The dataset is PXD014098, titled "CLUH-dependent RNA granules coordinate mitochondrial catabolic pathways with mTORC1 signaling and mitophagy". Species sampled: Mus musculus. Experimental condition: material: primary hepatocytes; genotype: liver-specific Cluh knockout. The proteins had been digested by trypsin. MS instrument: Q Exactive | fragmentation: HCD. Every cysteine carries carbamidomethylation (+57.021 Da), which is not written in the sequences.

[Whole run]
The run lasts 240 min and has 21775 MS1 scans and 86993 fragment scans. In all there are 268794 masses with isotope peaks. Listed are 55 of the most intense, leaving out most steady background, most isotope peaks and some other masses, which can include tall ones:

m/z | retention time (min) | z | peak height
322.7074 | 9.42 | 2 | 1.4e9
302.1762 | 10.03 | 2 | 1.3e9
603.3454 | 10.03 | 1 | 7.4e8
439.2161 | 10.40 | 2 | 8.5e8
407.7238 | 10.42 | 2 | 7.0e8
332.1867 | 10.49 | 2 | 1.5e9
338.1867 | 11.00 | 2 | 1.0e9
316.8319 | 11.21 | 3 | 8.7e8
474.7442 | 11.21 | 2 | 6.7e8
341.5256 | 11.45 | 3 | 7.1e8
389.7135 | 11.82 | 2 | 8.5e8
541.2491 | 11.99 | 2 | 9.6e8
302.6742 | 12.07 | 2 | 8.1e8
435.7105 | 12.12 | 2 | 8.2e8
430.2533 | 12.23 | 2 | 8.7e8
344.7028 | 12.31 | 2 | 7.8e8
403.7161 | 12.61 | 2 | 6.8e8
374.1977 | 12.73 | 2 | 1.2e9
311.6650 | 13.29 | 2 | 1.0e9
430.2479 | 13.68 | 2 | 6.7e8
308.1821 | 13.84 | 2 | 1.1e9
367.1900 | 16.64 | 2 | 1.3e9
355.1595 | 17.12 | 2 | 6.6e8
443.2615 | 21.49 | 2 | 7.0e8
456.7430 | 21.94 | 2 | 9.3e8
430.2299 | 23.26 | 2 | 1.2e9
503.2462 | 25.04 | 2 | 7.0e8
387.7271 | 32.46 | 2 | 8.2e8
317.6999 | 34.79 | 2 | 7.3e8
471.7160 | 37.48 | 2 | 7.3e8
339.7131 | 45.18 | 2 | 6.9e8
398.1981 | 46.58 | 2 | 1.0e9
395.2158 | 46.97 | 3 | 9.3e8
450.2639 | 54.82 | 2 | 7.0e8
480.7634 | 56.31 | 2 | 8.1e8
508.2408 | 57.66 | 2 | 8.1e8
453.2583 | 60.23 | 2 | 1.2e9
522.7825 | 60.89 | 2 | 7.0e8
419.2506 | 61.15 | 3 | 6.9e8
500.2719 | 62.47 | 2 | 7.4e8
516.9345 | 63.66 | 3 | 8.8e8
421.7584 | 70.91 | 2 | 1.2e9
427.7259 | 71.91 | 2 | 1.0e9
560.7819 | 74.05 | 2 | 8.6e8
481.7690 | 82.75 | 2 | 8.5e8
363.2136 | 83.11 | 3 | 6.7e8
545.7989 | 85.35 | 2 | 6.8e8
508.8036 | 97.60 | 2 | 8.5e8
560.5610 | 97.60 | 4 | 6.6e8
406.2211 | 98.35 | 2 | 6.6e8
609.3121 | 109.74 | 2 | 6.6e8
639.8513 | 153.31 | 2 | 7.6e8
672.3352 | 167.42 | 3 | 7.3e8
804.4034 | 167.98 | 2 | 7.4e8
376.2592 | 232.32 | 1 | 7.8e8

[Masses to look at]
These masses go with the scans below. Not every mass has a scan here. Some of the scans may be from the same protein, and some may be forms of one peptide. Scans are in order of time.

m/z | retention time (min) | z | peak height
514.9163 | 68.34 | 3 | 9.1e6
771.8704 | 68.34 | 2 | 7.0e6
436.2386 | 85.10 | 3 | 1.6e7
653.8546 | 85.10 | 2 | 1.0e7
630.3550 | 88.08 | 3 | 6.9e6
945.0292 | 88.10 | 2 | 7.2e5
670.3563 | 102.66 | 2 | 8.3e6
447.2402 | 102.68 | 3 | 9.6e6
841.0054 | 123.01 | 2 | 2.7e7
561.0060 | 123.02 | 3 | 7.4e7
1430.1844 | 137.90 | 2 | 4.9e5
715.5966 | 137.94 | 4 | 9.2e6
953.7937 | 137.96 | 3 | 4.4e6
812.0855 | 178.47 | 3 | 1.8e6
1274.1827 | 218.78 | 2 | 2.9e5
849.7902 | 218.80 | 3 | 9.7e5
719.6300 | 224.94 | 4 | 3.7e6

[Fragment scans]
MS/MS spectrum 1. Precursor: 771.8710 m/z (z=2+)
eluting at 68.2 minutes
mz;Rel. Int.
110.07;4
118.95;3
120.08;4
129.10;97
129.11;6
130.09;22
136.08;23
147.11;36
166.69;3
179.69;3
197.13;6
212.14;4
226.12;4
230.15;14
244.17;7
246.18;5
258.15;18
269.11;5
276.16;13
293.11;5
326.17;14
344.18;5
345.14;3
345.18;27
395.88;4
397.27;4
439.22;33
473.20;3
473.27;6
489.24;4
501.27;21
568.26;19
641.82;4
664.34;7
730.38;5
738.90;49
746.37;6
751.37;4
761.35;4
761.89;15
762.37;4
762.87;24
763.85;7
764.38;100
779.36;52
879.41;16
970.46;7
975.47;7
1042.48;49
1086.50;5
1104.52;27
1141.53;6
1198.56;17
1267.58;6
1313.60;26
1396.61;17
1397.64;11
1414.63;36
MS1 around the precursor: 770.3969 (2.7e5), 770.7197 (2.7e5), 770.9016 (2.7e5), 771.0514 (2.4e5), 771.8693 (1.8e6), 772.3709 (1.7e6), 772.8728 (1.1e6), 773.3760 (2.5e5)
Ranking:
* KTDGVYDPVEYEK (prob. 0.99)
Source protein: Alpha-aminoadipic semialdehyde synthase, mitochondrial (Aass, Q99K67)
Ion assignments:
147.11,y1
276.16,y2
439.22,y3
568.26,y4
764.38,y6
879.41,y7
1042.48,y8
1141.53,y9
1198.56,y10
1313.60,y11
1414.63,y12
230.15,b2
345.18,b3
501.27,b5
664.34,b6
779.36,b7
975.47,b9
1104.52,b10
1267.58,b11
1396.61,b12
129.10,y1-H2O
130.09,y1-NH3
258.15,y2-H2O
746.37,y6-H2O
212.14,b2-H2O
761.35,b7-H2O
1086.50,b10-H2O
473.27,a5
751.37,a7
762.87,precursor-H2O++
197.13,int. PV
293.11,int. EY
326.17,int. PVE
489.24,int. PVEY
136.08,imm(Y)

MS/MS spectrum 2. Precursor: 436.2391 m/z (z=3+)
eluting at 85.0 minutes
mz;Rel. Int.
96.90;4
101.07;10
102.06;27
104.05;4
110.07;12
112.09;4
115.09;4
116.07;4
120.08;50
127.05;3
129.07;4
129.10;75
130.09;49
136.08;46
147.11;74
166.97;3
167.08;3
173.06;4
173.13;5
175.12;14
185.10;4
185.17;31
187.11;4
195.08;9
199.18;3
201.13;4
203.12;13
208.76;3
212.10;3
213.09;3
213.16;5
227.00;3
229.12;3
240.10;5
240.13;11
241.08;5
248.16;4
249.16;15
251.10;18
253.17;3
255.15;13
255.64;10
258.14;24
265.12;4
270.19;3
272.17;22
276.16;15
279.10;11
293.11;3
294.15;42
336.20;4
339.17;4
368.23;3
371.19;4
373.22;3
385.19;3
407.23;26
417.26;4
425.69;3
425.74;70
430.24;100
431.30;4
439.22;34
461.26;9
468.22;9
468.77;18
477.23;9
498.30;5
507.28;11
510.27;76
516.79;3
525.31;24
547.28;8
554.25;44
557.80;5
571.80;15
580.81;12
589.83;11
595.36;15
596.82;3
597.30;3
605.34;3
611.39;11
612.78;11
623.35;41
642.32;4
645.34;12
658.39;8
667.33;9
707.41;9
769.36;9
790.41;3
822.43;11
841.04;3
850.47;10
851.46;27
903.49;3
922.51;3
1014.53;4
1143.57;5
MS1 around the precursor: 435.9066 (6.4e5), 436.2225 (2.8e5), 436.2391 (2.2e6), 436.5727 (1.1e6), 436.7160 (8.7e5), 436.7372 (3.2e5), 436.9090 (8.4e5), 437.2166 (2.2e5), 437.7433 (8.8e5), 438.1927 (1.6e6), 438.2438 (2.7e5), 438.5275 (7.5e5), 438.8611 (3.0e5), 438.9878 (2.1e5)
Ranking:
* QEIRLIDYEK (prob. 0.99)
Source protein: Alpha-aminoadipic semialdehyde synthase, mitochondrial (Aass, Q99K67)
Ion assignments:
147.11,y1
276.16,y2
439.22,y3
554.25,y4
667.33,y5
468.77,y7++
525.31,y8++
589.83,y9++
371.19,b3
580.81,b9++
129.10,y1-H2O
130.09,y1-NH3
258.14,y2-H2O
516.79,y8-NH3++
240.10,b2-H2O
241.08,b2-NH3
510.27,b4-NH3
255.15,b4-H2O++
255.64,b4-NH3++
623.35,b5-NH3
368.23,b6-H2O++
850.47,b7-H2O
851.46,b7-NH3
425.74,b7-H2O++
1014.53,b8-NH3
507.28,b8-H2O++
1143.57,b9-NH3
571.80,b9-H2O++
101.07,a1
430.24,precursor-H2O+++
201.13,int. ID-CO
229.12,int. ID
251.10,int. DY-CO
265.12,int. YE-CO
270.19,int. IR
279.10,int. DY
293.11,int. YE
498.30,int. RLID
102.06,imm(E)
112.09,imm(R-NH3)
136.08,imm(Y)

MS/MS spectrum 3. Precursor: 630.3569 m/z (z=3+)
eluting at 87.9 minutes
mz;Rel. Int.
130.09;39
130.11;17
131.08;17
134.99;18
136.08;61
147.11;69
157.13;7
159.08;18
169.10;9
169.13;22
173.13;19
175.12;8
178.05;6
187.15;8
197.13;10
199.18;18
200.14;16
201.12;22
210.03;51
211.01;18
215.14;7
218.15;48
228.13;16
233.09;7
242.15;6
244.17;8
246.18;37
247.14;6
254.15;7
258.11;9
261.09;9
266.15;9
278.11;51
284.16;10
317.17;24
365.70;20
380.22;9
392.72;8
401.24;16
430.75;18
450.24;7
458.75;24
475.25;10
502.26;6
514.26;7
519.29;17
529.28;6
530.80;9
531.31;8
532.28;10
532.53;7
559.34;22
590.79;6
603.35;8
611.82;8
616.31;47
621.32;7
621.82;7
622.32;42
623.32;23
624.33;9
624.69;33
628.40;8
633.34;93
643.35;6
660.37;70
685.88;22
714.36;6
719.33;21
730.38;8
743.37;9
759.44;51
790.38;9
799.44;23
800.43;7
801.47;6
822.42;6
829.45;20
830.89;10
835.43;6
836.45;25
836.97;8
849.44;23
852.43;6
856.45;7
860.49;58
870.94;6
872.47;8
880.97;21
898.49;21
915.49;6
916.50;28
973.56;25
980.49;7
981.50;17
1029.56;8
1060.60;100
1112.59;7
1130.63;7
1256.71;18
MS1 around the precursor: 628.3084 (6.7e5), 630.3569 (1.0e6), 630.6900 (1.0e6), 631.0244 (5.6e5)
Ranking:
* KYNINPVSLTVGKQEAK (prob. 0.99)
Source protein: Alpha-aminoadipic semialdehyde synthase, mitochondrial (Aass, Q99K67)
Ion assignments:
147.11,y1
218.15,y2
475.25,y4
603.35,y5
660.37,y6
759.44,y7
380.22,y7++
860.49,y8
430.75,y8++
973.56,y9
1060.60,y10
530.80,y10++
1256.71,y12
685.88,y13++
799.44,y15++
880.97,y16++
519.29,b4
633.34,b5
317.17,b5++
730.38,b6
365.70,b6++
829.45,b7
916.50,b8
458.75,b8++
1029.56,b9
1130.63,b10
836.45,b15++
130.09,y1-NH3
200.14,y2-H2O
201.12,y2-NH3
643.35,y6-NH3
872.47,y16-NH3++
502.26,b4-NH3
616.31,b5-NH3
898.49,b8-H2O
450.24,b8-NH3++
1112.59,b10-H2O
624.69,precursor-NH3+++
169.13,int. PV-CO
187.15,int. LT-CO
197.13,int. PV
215.14,int. LT
228.13,int. NI
258.11,int. QE
266.15,int. PVS-H2O
278.11,int. YN
284.16,int. PVS
136.08,imm(Y)

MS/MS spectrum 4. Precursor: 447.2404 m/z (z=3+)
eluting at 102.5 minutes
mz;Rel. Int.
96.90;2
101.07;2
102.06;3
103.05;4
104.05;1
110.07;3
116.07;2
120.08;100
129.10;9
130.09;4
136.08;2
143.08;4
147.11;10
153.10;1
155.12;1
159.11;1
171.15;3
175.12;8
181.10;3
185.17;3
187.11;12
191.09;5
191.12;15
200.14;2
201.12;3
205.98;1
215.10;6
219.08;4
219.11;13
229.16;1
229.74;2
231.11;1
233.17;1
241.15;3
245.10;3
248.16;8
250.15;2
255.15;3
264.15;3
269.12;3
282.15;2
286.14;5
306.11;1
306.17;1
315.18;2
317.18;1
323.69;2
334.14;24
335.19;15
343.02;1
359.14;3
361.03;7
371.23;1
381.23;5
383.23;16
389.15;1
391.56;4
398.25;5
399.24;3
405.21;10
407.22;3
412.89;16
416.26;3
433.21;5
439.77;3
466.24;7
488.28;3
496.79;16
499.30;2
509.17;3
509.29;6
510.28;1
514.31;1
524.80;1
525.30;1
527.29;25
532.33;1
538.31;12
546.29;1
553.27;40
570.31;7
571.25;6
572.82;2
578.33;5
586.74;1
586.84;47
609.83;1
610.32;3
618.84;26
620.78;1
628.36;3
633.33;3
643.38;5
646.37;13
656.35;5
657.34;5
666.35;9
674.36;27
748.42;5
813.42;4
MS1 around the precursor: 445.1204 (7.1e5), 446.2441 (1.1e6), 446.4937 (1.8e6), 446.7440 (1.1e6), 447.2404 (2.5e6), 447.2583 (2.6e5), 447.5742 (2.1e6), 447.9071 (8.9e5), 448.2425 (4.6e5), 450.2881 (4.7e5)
Ranking:
* ERIQFLSMSTK (prob. 0.99)
Source protein: Alpha-aminoadipic semialdehyde synthase, mitochondrial (Aass, Q99K67)
Ion assignments:
147.11,y1
248.16,y2
335.19,y3
466.24,y4
553.27,y5
666.35,y6
813.42,y7
399.24,b3
527.29,b4
264.15,b4++
674.36,b5
129.10,y1-H2O
130.09,y1-NH3
116.07,y2-NH3++
317.18,y3-H2O
269.12,b2-NH3
381.23,b3-H2O
191.12,b3-H2O++
509.29,b4-H2O
255.15,b4-H2O++
656.35,b5-H2O
657.34,b5-NH3
102.06,a1
499.30,a4
646.37,a5
191.09,int. SM-CO
201.12,int. LS
219.08,int. SM
306.11,int. SMS
398.25,int. RIQ
101.07,imm(Q)
104.05,imm(M)
120.08,imm(F)

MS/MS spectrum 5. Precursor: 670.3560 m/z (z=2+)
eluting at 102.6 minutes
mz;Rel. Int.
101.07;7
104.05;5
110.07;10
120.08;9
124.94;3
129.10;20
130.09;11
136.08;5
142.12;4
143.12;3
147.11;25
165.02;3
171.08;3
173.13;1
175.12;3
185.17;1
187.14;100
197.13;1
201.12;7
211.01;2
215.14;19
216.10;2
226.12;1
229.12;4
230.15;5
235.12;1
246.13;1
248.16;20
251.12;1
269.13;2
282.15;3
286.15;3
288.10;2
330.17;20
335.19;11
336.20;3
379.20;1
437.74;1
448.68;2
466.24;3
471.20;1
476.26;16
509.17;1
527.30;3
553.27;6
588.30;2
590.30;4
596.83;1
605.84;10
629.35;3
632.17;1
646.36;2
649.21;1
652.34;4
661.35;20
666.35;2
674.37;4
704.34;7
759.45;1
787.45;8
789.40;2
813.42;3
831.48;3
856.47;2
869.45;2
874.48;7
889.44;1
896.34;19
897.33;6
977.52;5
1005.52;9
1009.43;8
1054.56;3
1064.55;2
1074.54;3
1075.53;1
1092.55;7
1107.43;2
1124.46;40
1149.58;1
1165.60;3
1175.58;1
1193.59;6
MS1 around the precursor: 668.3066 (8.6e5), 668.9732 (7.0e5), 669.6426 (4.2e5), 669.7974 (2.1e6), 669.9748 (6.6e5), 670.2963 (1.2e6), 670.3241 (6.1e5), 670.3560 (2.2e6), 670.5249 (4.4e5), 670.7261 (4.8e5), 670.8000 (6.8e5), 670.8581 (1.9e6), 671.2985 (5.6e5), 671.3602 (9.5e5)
The same neutral mass as scan 4, in a different charge state and at about the same time. Shared peaks include scan 4's b5, y1, y2, y3, y4, y5, y6 and y7.
Ranking:
* ERIQFLSMSTK (prob. 0.99)
Source protein: Alpha-aminoadipic semialdehyde synthase, mitochondrial (Aass, Q99K67)
Ion assignments:
147.11,y1
248.16,y2
335.19,y3
466.24,y4
553.27,y5
666.35,y6
813.42,y7
1054.56,y9
605.84,y10++
286.15,b2
527.30,b4
674.37,b5
787.45,b6
874.48,b7
437.74,b7++
1005.52,b8
1092.55,b9
1193.59,b10
129.10,y1-H2O
130.09,y1-NH3
230.15,y2-H2O
596.83,y10-H2O++
269.13,b2-NH3
856.47,b7-H2O
1074.54,b9-H2O
1075.53,b9-NH3
1175.58,b10-H2O
588.30,b10-H2O++
759.45,a6
977.52,a8
1064.55,a9
661.35,precursor-H2O++
476.26,int. QFLS
101.07,imm(Q)
104.05,imm(M)
120.08,imm(F)

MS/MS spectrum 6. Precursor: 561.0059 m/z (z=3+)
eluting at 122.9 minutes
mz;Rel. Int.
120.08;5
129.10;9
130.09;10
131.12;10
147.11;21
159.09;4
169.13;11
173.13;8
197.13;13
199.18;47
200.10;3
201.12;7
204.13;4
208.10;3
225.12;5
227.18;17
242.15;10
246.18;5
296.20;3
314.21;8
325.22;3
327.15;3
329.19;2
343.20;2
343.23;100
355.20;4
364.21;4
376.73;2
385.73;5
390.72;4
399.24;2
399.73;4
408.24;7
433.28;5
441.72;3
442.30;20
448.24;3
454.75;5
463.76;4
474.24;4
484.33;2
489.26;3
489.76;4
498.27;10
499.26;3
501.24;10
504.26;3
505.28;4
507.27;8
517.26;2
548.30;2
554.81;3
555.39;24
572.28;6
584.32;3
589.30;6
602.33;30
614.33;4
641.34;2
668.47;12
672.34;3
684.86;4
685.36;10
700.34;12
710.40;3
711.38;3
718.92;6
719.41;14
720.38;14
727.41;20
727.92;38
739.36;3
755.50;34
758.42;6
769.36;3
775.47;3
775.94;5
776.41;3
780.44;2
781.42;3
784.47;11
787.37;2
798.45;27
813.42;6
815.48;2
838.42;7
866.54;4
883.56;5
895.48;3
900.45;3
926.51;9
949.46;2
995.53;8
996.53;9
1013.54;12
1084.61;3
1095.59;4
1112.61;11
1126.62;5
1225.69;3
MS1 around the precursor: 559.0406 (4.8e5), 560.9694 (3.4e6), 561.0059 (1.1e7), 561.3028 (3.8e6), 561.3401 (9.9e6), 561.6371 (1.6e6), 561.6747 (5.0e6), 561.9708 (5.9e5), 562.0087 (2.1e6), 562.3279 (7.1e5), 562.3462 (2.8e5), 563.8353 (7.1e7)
Ranking:
* LLTRQDAQSLLVPVK (prob. 0.99)
Source protein: Alpha-aminoadipic semialdehyde synthase, mitochondrial (Aass, Q99K67)
Ion assignments:
147.11,y1
246.18,y2
343.23,y3
442.30,y4
555.39,y5
668.47,y6
755.50,y7
883.56,y8
727.92,y13++
784.47,y14++
227.18,b2
484.33,b4
727.41,b6
364.21,b6++
798.45,b7
399.73,b7++
926.51,b8
463.76,b8++
1013.54,b9
507.27,b9++
1126.62,b10
129.10,y1-H2O
130.09,y1-NH3
325.22,y3-H2O
866.54,y8-NH3
433.28,y8-H2O++
718.92,y13-H2O++
719.41,y13-NH3++
775.94,y14-NH3++
355.20,b6-H2O++
780.44,b7-H2O
781.42,b7-NH3
390.72,b7-H2O++
454.75,b8-H2O++
995.53,b9-H2O
498.27,b9-H2O++
554.81,b10-H2O++
199.18,a2
169.13,int. VP-CO
173.13,int. SL-CO
197.13,int. VP
200.10,int. AQ
201.12,int. SL
296.20,int. VPV
314.21,int. SLL
501.24,int. TRQD
Likely co-fragmented peptide: LQASWVTHGVPPGFGK/3 at m/z 560.97, with y2 204.13, b2 242.15, y5 505.28, y6 602.33, y8 758.42, y9 895.48, y10 996.53

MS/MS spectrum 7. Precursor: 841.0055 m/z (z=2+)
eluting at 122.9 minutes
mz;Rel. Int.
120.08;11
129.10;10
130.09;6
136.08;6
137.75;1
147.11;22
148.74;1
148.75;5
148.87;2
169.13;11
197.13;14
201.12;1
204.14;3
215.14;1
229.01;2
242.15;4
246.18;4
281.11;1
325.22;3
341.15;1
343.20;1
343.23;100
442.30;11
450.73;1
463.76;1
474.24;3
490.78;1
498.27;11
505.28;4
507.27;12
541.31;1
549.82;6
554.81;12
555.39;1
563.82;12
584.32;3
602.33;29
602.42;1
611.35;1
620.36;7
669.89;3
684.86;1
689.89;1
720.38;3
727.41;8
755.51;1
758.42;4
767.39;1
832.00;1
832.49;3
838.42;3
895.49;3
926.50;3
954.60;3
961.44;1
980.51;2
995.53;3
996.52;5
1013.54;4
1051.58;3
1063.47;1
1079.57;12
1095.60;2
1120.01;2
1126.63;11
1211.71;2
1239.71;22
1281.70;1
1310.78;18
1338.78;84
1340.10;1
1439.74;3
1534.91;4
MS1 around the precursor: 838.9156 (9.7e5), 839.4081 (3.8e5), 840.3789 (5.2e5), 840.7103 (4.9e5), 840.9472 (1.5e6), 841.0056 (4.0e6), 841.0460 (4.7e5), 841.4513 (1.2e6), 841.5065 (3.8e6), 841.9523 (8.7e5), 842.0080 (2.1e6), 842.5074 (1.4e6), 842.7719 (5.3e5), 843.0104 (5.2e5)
Same neutral mass as scan 6, at another charge and at about the same time. The peaks in common include that scan's b9++, b10, y1, y2, y3, y4, y5 and y7.
Ranking:
* LLTRQDAQSLLVPVK (prob. 0.99)
Source protein: Alpha-aminoadipic semialdehyde synthase, mitochondrial (Aass, Q99K67)
Ion assignments:
147.11,y1
246.18,y2
343.23,y3
442.30,y4
555.39,y5
755.51,y7
954.60,y9
727.41,b6
926.50,b8
463.76,b8++
1013.54,b9
507.27,b9++
1126.63,b10
563.82,b10++
1239.71,b11
620.36,b11++
1338.78,b12
669.89,b12++
1534.91,b14
129.10,y1-H2O
130.09,y1-NH3
325.22,y3-H2O
995.53,b9-H2O
996.52,b9-NH3
498.27,b9-H2O++
554.81,b10-H2O++
611.35,b11-H2O++
1211.71,a11
1310.78,a12
832.00,precursor-H2O++
832.49,precursor-NH3++
169.13,int. VP-CO
197.13,int. VP
201.12,int. SL
215.14,int. LT
Likely co-fragmented peptide: LQASWVTHGVPPGFGK/2 at m/z 840.95, with y2 204.14, b2 242.15, y5 505.28, y6 602.33, y8 758.42, y9 895.49, b10 1079.57, y11 1095.60, y14 1439.74

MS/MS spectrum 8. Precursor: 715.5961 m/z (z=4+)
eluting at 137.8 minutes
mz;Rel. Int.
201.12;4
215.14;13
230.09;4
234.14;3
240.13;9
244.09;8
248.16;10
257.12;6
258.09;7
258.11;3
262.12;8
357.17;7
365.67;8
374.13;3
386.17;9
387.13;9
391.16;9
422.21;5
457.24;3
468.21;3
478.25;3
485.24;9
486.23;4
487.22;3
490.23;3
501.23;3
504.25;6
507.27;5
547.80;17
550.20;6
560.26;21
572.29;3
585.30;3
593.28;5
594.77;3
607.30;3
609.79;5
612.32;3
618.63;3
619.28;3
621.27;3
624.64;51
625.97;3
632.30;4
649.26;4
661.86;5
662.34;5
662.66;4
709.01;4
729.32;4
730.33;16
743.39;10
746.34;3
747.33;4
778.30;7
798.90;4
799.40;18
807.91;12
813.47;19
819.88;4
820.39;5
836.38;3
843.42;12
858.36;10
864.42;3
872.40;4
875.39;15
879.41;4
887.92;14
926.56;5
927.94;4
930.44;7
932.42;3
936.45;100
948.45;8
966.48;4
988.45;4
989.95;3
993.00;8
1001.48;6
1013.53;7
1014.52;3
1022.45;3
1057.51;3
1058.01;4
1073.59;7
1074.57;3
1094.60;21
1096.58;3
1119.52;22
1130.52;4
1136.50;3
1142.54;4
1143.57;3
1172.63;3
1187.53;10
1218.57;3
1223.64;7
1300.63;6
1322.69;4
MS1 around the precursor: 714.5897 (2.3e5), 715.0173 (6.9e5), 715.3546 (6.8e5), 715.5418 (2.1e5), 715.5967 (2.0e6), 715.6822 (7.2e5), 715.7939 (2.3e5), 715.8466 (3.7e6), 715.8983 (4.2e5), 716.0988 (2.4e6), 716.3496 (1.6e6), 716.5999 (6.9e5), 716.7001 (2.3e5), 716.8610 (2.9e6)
Ranking:
* GAQEVFNELPCEYVEPHELREVSK (prob. 0.99)
Source protein: Alpha-aminoadipic semialdehyde synthase, mitochondrial (Aass, Q99K67)
Ion assignments:
234.14,y2
1094.60,y9
547.80,y9++
1223.64,y10
612.32,y10++
1322.69,y11
661.86,y11++
743.39,y12++
807.91,y13++
887.92,y14++
936.45,y15++
624.64,y15+++
993.00,y16++
662.34,y16+++
1057.51,y17++
257.12,b3
386.17,b4
485.24,b5
632.30,b6
746.34,b7
875.39,b8
798.90,y13-H2O++
799.40,y13-NH3++
879.41,y14-NH3++
927.94,y15-NH3++
468.21,b5-NH3
729.32,b7-NH3
858.36,b8-NH3
457.24,a5
244.09,int. NE
258.11,int. QE
262.12,int. FN
357.17,int. QEV
387.13,int. PCE
391.16,int. FNE
490.23,int. EVFN
504.25,int. QEVF
550.20,int. PCEY
1058.01,y17++ isotope

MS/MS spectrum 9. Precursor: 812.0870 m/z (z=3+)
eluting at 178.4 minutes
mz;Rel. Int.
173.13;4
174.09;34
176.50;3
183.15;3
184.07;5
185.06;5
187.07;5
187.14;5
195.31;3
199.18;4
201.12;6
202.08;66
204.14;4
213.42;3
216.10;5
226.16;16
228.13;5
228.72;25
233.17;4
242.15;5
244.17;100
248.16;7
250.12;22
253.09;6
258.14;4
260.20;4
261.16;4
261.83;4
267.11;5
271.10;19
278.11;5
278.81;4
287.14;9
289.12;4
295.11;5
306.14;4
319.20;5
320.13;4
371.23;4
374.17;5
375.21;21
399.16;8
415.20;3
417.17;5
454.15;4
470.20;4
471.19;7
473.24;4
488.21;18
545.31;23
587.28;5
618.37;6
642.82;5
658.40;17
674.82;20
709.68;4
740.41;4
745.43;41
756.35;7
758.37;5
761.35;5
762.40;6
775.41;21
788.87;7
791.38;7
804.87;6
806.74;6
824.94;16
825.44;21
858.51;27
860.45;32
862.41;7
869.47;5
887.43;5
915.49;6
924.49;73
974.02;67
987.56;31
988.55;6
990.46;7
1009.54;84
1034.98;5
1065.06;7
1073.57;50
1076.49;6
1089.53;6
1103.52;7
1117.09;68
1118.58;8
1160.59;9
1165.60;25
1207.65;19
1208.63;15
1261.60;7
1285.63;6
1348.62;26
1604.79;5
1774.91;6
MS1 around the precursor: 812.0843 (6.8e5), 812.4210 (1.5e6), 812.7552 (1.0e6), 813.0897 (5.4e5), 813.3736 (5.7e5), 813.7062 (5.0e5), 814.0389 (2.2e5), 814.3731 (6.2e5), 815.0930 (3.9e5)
Ranking:
* NSSQAVQAVRDAGYEISLGLMPK (prob. 0.99)
Source protein: Alpha-aminoadipic semialdehyde synthase, mitochondrial (Aass, Q99K67)
Ion assignments:
244.17,y2
375.21,y3
545.31,y5
658.40,y6
745.43,y7
858.51,y8
987.56,y9
1207.65,y11
775.41,y14++
824.94,y15++
860.45,y16++
924.49,y17++
974.02,y18++
1009.54,y19++
1073.57,y20++
1117.09,y21++
1160.59,y22++
202.08,b2
289.12,b3
417.17,b4
488.21,b5
587.28,b6
642.82,b13++
788.87,b15++
226.16,y2-H2O
915.49,y17-H2O++
1065.06,y20-NH3++
184.07,b2-H2O
185.06,b2-NH3
271.10,b3-H2O
399.16,b4-H2O
470.20,b5-H2O
471.19,b5-NH3
174.09,a2
173.13,int. IS-CO
187.07,int. DA
201.12,int. IS
216.10,int. SQ
228.13,int. VQ
258.14,int. SLG
287.14,int. SQA
371.23,int. ISLG
374.17,int. SSQA
825.44,y15++ isotope

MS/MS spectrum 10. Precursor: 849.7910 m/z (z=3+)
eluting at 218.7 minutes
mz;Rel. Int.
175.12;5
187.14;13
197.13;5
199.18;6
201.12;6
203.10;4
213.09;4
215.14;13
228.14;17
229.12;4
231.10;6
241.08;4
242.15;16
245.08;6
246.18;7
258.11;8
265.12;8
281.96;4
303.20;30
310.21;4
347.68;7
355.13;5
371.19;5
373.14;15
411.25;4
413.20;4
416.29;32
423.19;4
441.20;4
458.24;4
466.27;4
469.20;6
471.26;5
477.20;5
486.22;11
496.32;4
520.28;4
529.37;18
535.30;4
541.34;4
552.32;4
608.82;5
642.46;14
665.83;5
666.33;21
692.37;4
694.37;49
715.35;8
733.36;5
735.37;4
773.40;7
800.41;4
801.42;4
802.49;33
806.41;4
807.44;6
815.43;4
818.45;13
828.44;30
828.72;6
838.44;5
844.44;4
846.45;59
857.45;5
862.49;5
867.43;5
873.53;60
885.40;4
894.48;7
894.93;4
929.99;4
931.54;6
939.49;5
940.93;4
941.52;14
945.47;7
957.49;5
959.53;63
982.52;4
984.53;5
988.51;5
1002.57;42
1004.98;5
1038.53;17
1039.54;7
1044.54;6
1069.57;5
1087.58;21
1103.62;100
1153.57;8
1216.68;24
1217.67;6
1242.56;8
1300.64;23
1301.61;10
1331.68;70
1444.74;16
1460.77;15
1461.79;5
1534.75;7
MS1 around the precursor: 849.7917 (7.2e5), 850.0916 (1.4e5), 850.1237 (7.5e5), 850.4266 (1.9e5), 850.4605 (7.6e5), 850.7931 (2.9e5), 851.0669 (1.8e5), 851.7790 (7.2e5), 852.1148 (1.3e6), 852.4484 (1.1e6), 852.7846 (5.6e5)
Ranking:
* EYVRAGGILQEDITEACLILGVK (prob. 0.99)
Source protein: Alpha-aminoadipic semialdehyde synthase, mitochondrial (Aass, Q99K67)
Ion assignments:
246.18,y2
303.20,y3
416.29,y4
529.37,y5
642.46,y6
802.49,y7
873.53,y8
1002.57,y9
1103.62,y10
552.32,y10++
1216.68,y11
1460.77,y13
733.36,b7
846.45,b8
959.53,b9
1087.58,b10
608.82,b11++
1331.68,b12
666.33,b12++
1444.74,b13
773.40,b14++
715.35,b7-H2O
828.44,b8-H2O
941.52,b9-H2O
471.26,b9-H2O++
1069.57,b10-H2O
535.30,b10-H2O++
265.12,a2
818.45,a8
931.54,a9
187.14,int. IT-CO
197.13,int. IT-H2O
201.12,int. DI-CO
203.10,int. TE-CO
213.09,int. TE-H2O
215.14,int. IT
228.14,int. GGI
229.12,int. DI
231.10,int. TE
242.15,int. LQ
245.08,int. ED
258.11,int. QE
355.13,int. QED-H2O
371.19,int. LQE
373.14,int. QED
486.22,int. LQED

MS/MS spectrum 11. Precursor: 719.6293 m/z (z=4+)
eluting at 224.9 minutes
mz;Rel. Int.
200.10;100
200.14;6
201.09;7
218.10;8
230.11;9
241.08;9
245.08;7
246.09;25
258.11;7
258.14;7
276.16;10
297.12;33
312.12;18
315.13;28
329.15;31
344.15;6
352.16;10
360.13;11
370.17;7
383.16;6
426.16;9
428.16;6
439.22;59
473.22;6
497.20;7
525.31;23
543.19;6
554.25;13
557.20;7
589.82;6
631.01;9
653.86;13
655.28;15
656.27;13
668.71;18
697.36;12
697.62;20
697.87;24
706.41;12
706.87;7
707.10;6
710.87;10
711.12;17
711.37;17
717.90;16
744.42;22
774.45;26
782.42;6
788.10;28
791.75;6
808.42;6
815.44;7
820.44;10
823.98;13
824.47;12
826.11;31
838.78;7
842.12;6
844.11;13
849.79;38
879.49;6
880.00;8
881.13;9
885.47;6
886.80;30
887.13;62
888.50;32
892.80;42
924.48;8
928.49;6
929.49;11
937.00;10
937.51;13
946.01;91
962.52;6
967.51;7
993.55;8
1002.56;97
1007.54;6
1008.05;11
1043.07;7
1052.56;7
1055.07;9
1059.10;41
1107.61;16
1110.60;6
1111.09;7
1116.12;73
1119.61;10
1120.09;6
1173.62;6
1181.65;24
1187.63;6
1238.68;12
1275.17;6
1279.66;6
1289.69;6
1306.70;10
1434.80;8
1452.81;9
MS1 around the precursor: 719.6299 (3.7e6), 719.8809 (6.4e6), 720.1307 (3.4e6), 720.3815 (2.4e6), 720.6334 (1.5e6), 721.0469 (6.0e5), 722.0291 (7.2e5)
Relative to scan 2, the neutral mass is about 1568.79 Da heavier. Recurring here: scan 2's y2, y3, y4, y8++ and y9++.
Ranking:
* AQEANMNLLDEVLKQEIRLIDYEK (prob. 0.99)
Source protein: Alpha-aminoadipic semialdehyde synthase, mitochondrial (Aass, Q99K67)
Ion assignments:
276.16,y2
439.22,y3
554.25,y4
525.31,y8++
589.82,y9++
1306.70,y10
653.86,y10++
1434.80,y11
717.90,y11++
774.45,y12++
823.98,y13++
888.50,y14++
946.01,y15++
631.01,y15+++
1002.56,y16++
668.71,y16+++
1059.10,y17++
706.41,y17+++
1116.12,y18++
744.42,y18+++
1181.65,y19++
788.10,y19+++
826.11,y20+++
849.79,y21+++
892.80,y22+++
200.10,b2
329.15,b3
258.14,y2-H2O
879.49,y14-H2O++
880.00,y14-NH3++
937.00,y15-H2O++
993.55,y16-H2O++
1107.61,y18-NH3++
312.12,b3-NH3
383.16,b4-NH3
497.20,b5-NH3
201.09,int. EA
218.10,int. NM-CO
230.11,int. QE-CO
245.08,int. DE
246.09,int. NM
258.11,int. QE
297.12,int. EAN-H2O
315.13,int. EAN
344.15,int. DEV
360.13,int. NMN
473.22,int. NMNL
937.51,y15-H2O++ isotope

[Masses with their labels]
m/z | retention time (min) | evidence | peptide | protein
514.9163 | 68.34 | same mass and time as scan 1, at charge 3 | KTDGVYDPVEYEK | Aass
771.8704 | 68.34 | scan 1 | KTDGVYDPVEYEK | Aass
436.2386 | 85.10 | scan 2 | QEIRLIDYEK | Aass
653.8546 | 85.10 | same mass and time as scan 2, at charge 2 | QEIRLIDYEK | Aass
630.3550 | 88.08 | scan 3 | KYNINPVSLTVGKQEAK | Aass
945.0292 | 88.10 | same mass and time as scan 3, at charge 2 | KYNINPVSLTVGKQEAK | Aass
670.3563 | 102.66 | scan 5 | ERIQFLSMSTK | Aass
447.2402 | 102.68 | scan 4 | ERIQFLSMSTK | Aass
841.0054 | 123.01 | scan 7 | LLTRQDAQSLLVPVK | Aass
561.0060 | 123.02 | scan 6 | LLTRQDAQSLLVPVK | Aass
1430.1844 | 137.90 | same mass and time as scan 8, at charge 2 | GAQEVFNELPCEYVEPHELREVSK | Aass
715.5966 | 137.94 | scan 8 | GAQEVFNELPCEYVEPHELREVSK | Aass
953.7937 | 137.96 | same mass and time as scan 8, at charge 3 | GAQEVFNELPCEYVEPHELREVSK | Aass
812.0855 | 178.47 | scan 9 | NSSQAVQAVRDAGYEISLGLMPK | Aass
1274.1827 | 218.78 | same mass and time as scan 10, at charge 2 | EYVRAGGILQEDITEACLILGVK | Aass
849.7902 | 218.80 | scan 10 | EYVRAGGILQEDITEACLILGVK | Aass
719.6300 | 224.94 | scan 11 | AQEANMNLLDEVLKQEIRLIDYEK | Aass

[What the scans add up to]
- Scans 1, 2, 3, 4, 5, 6, 7, 8, 9, 10 and 11: 9 peptides of Alpha-aminoadipic semialdehyde synthase, mitochondrial (Aass, Q99K67). These scans cover residues 71-93, 115-138, 190-212, 230-253, 274-286, 319-333, 470-480 and 523-539 of its 926 residues.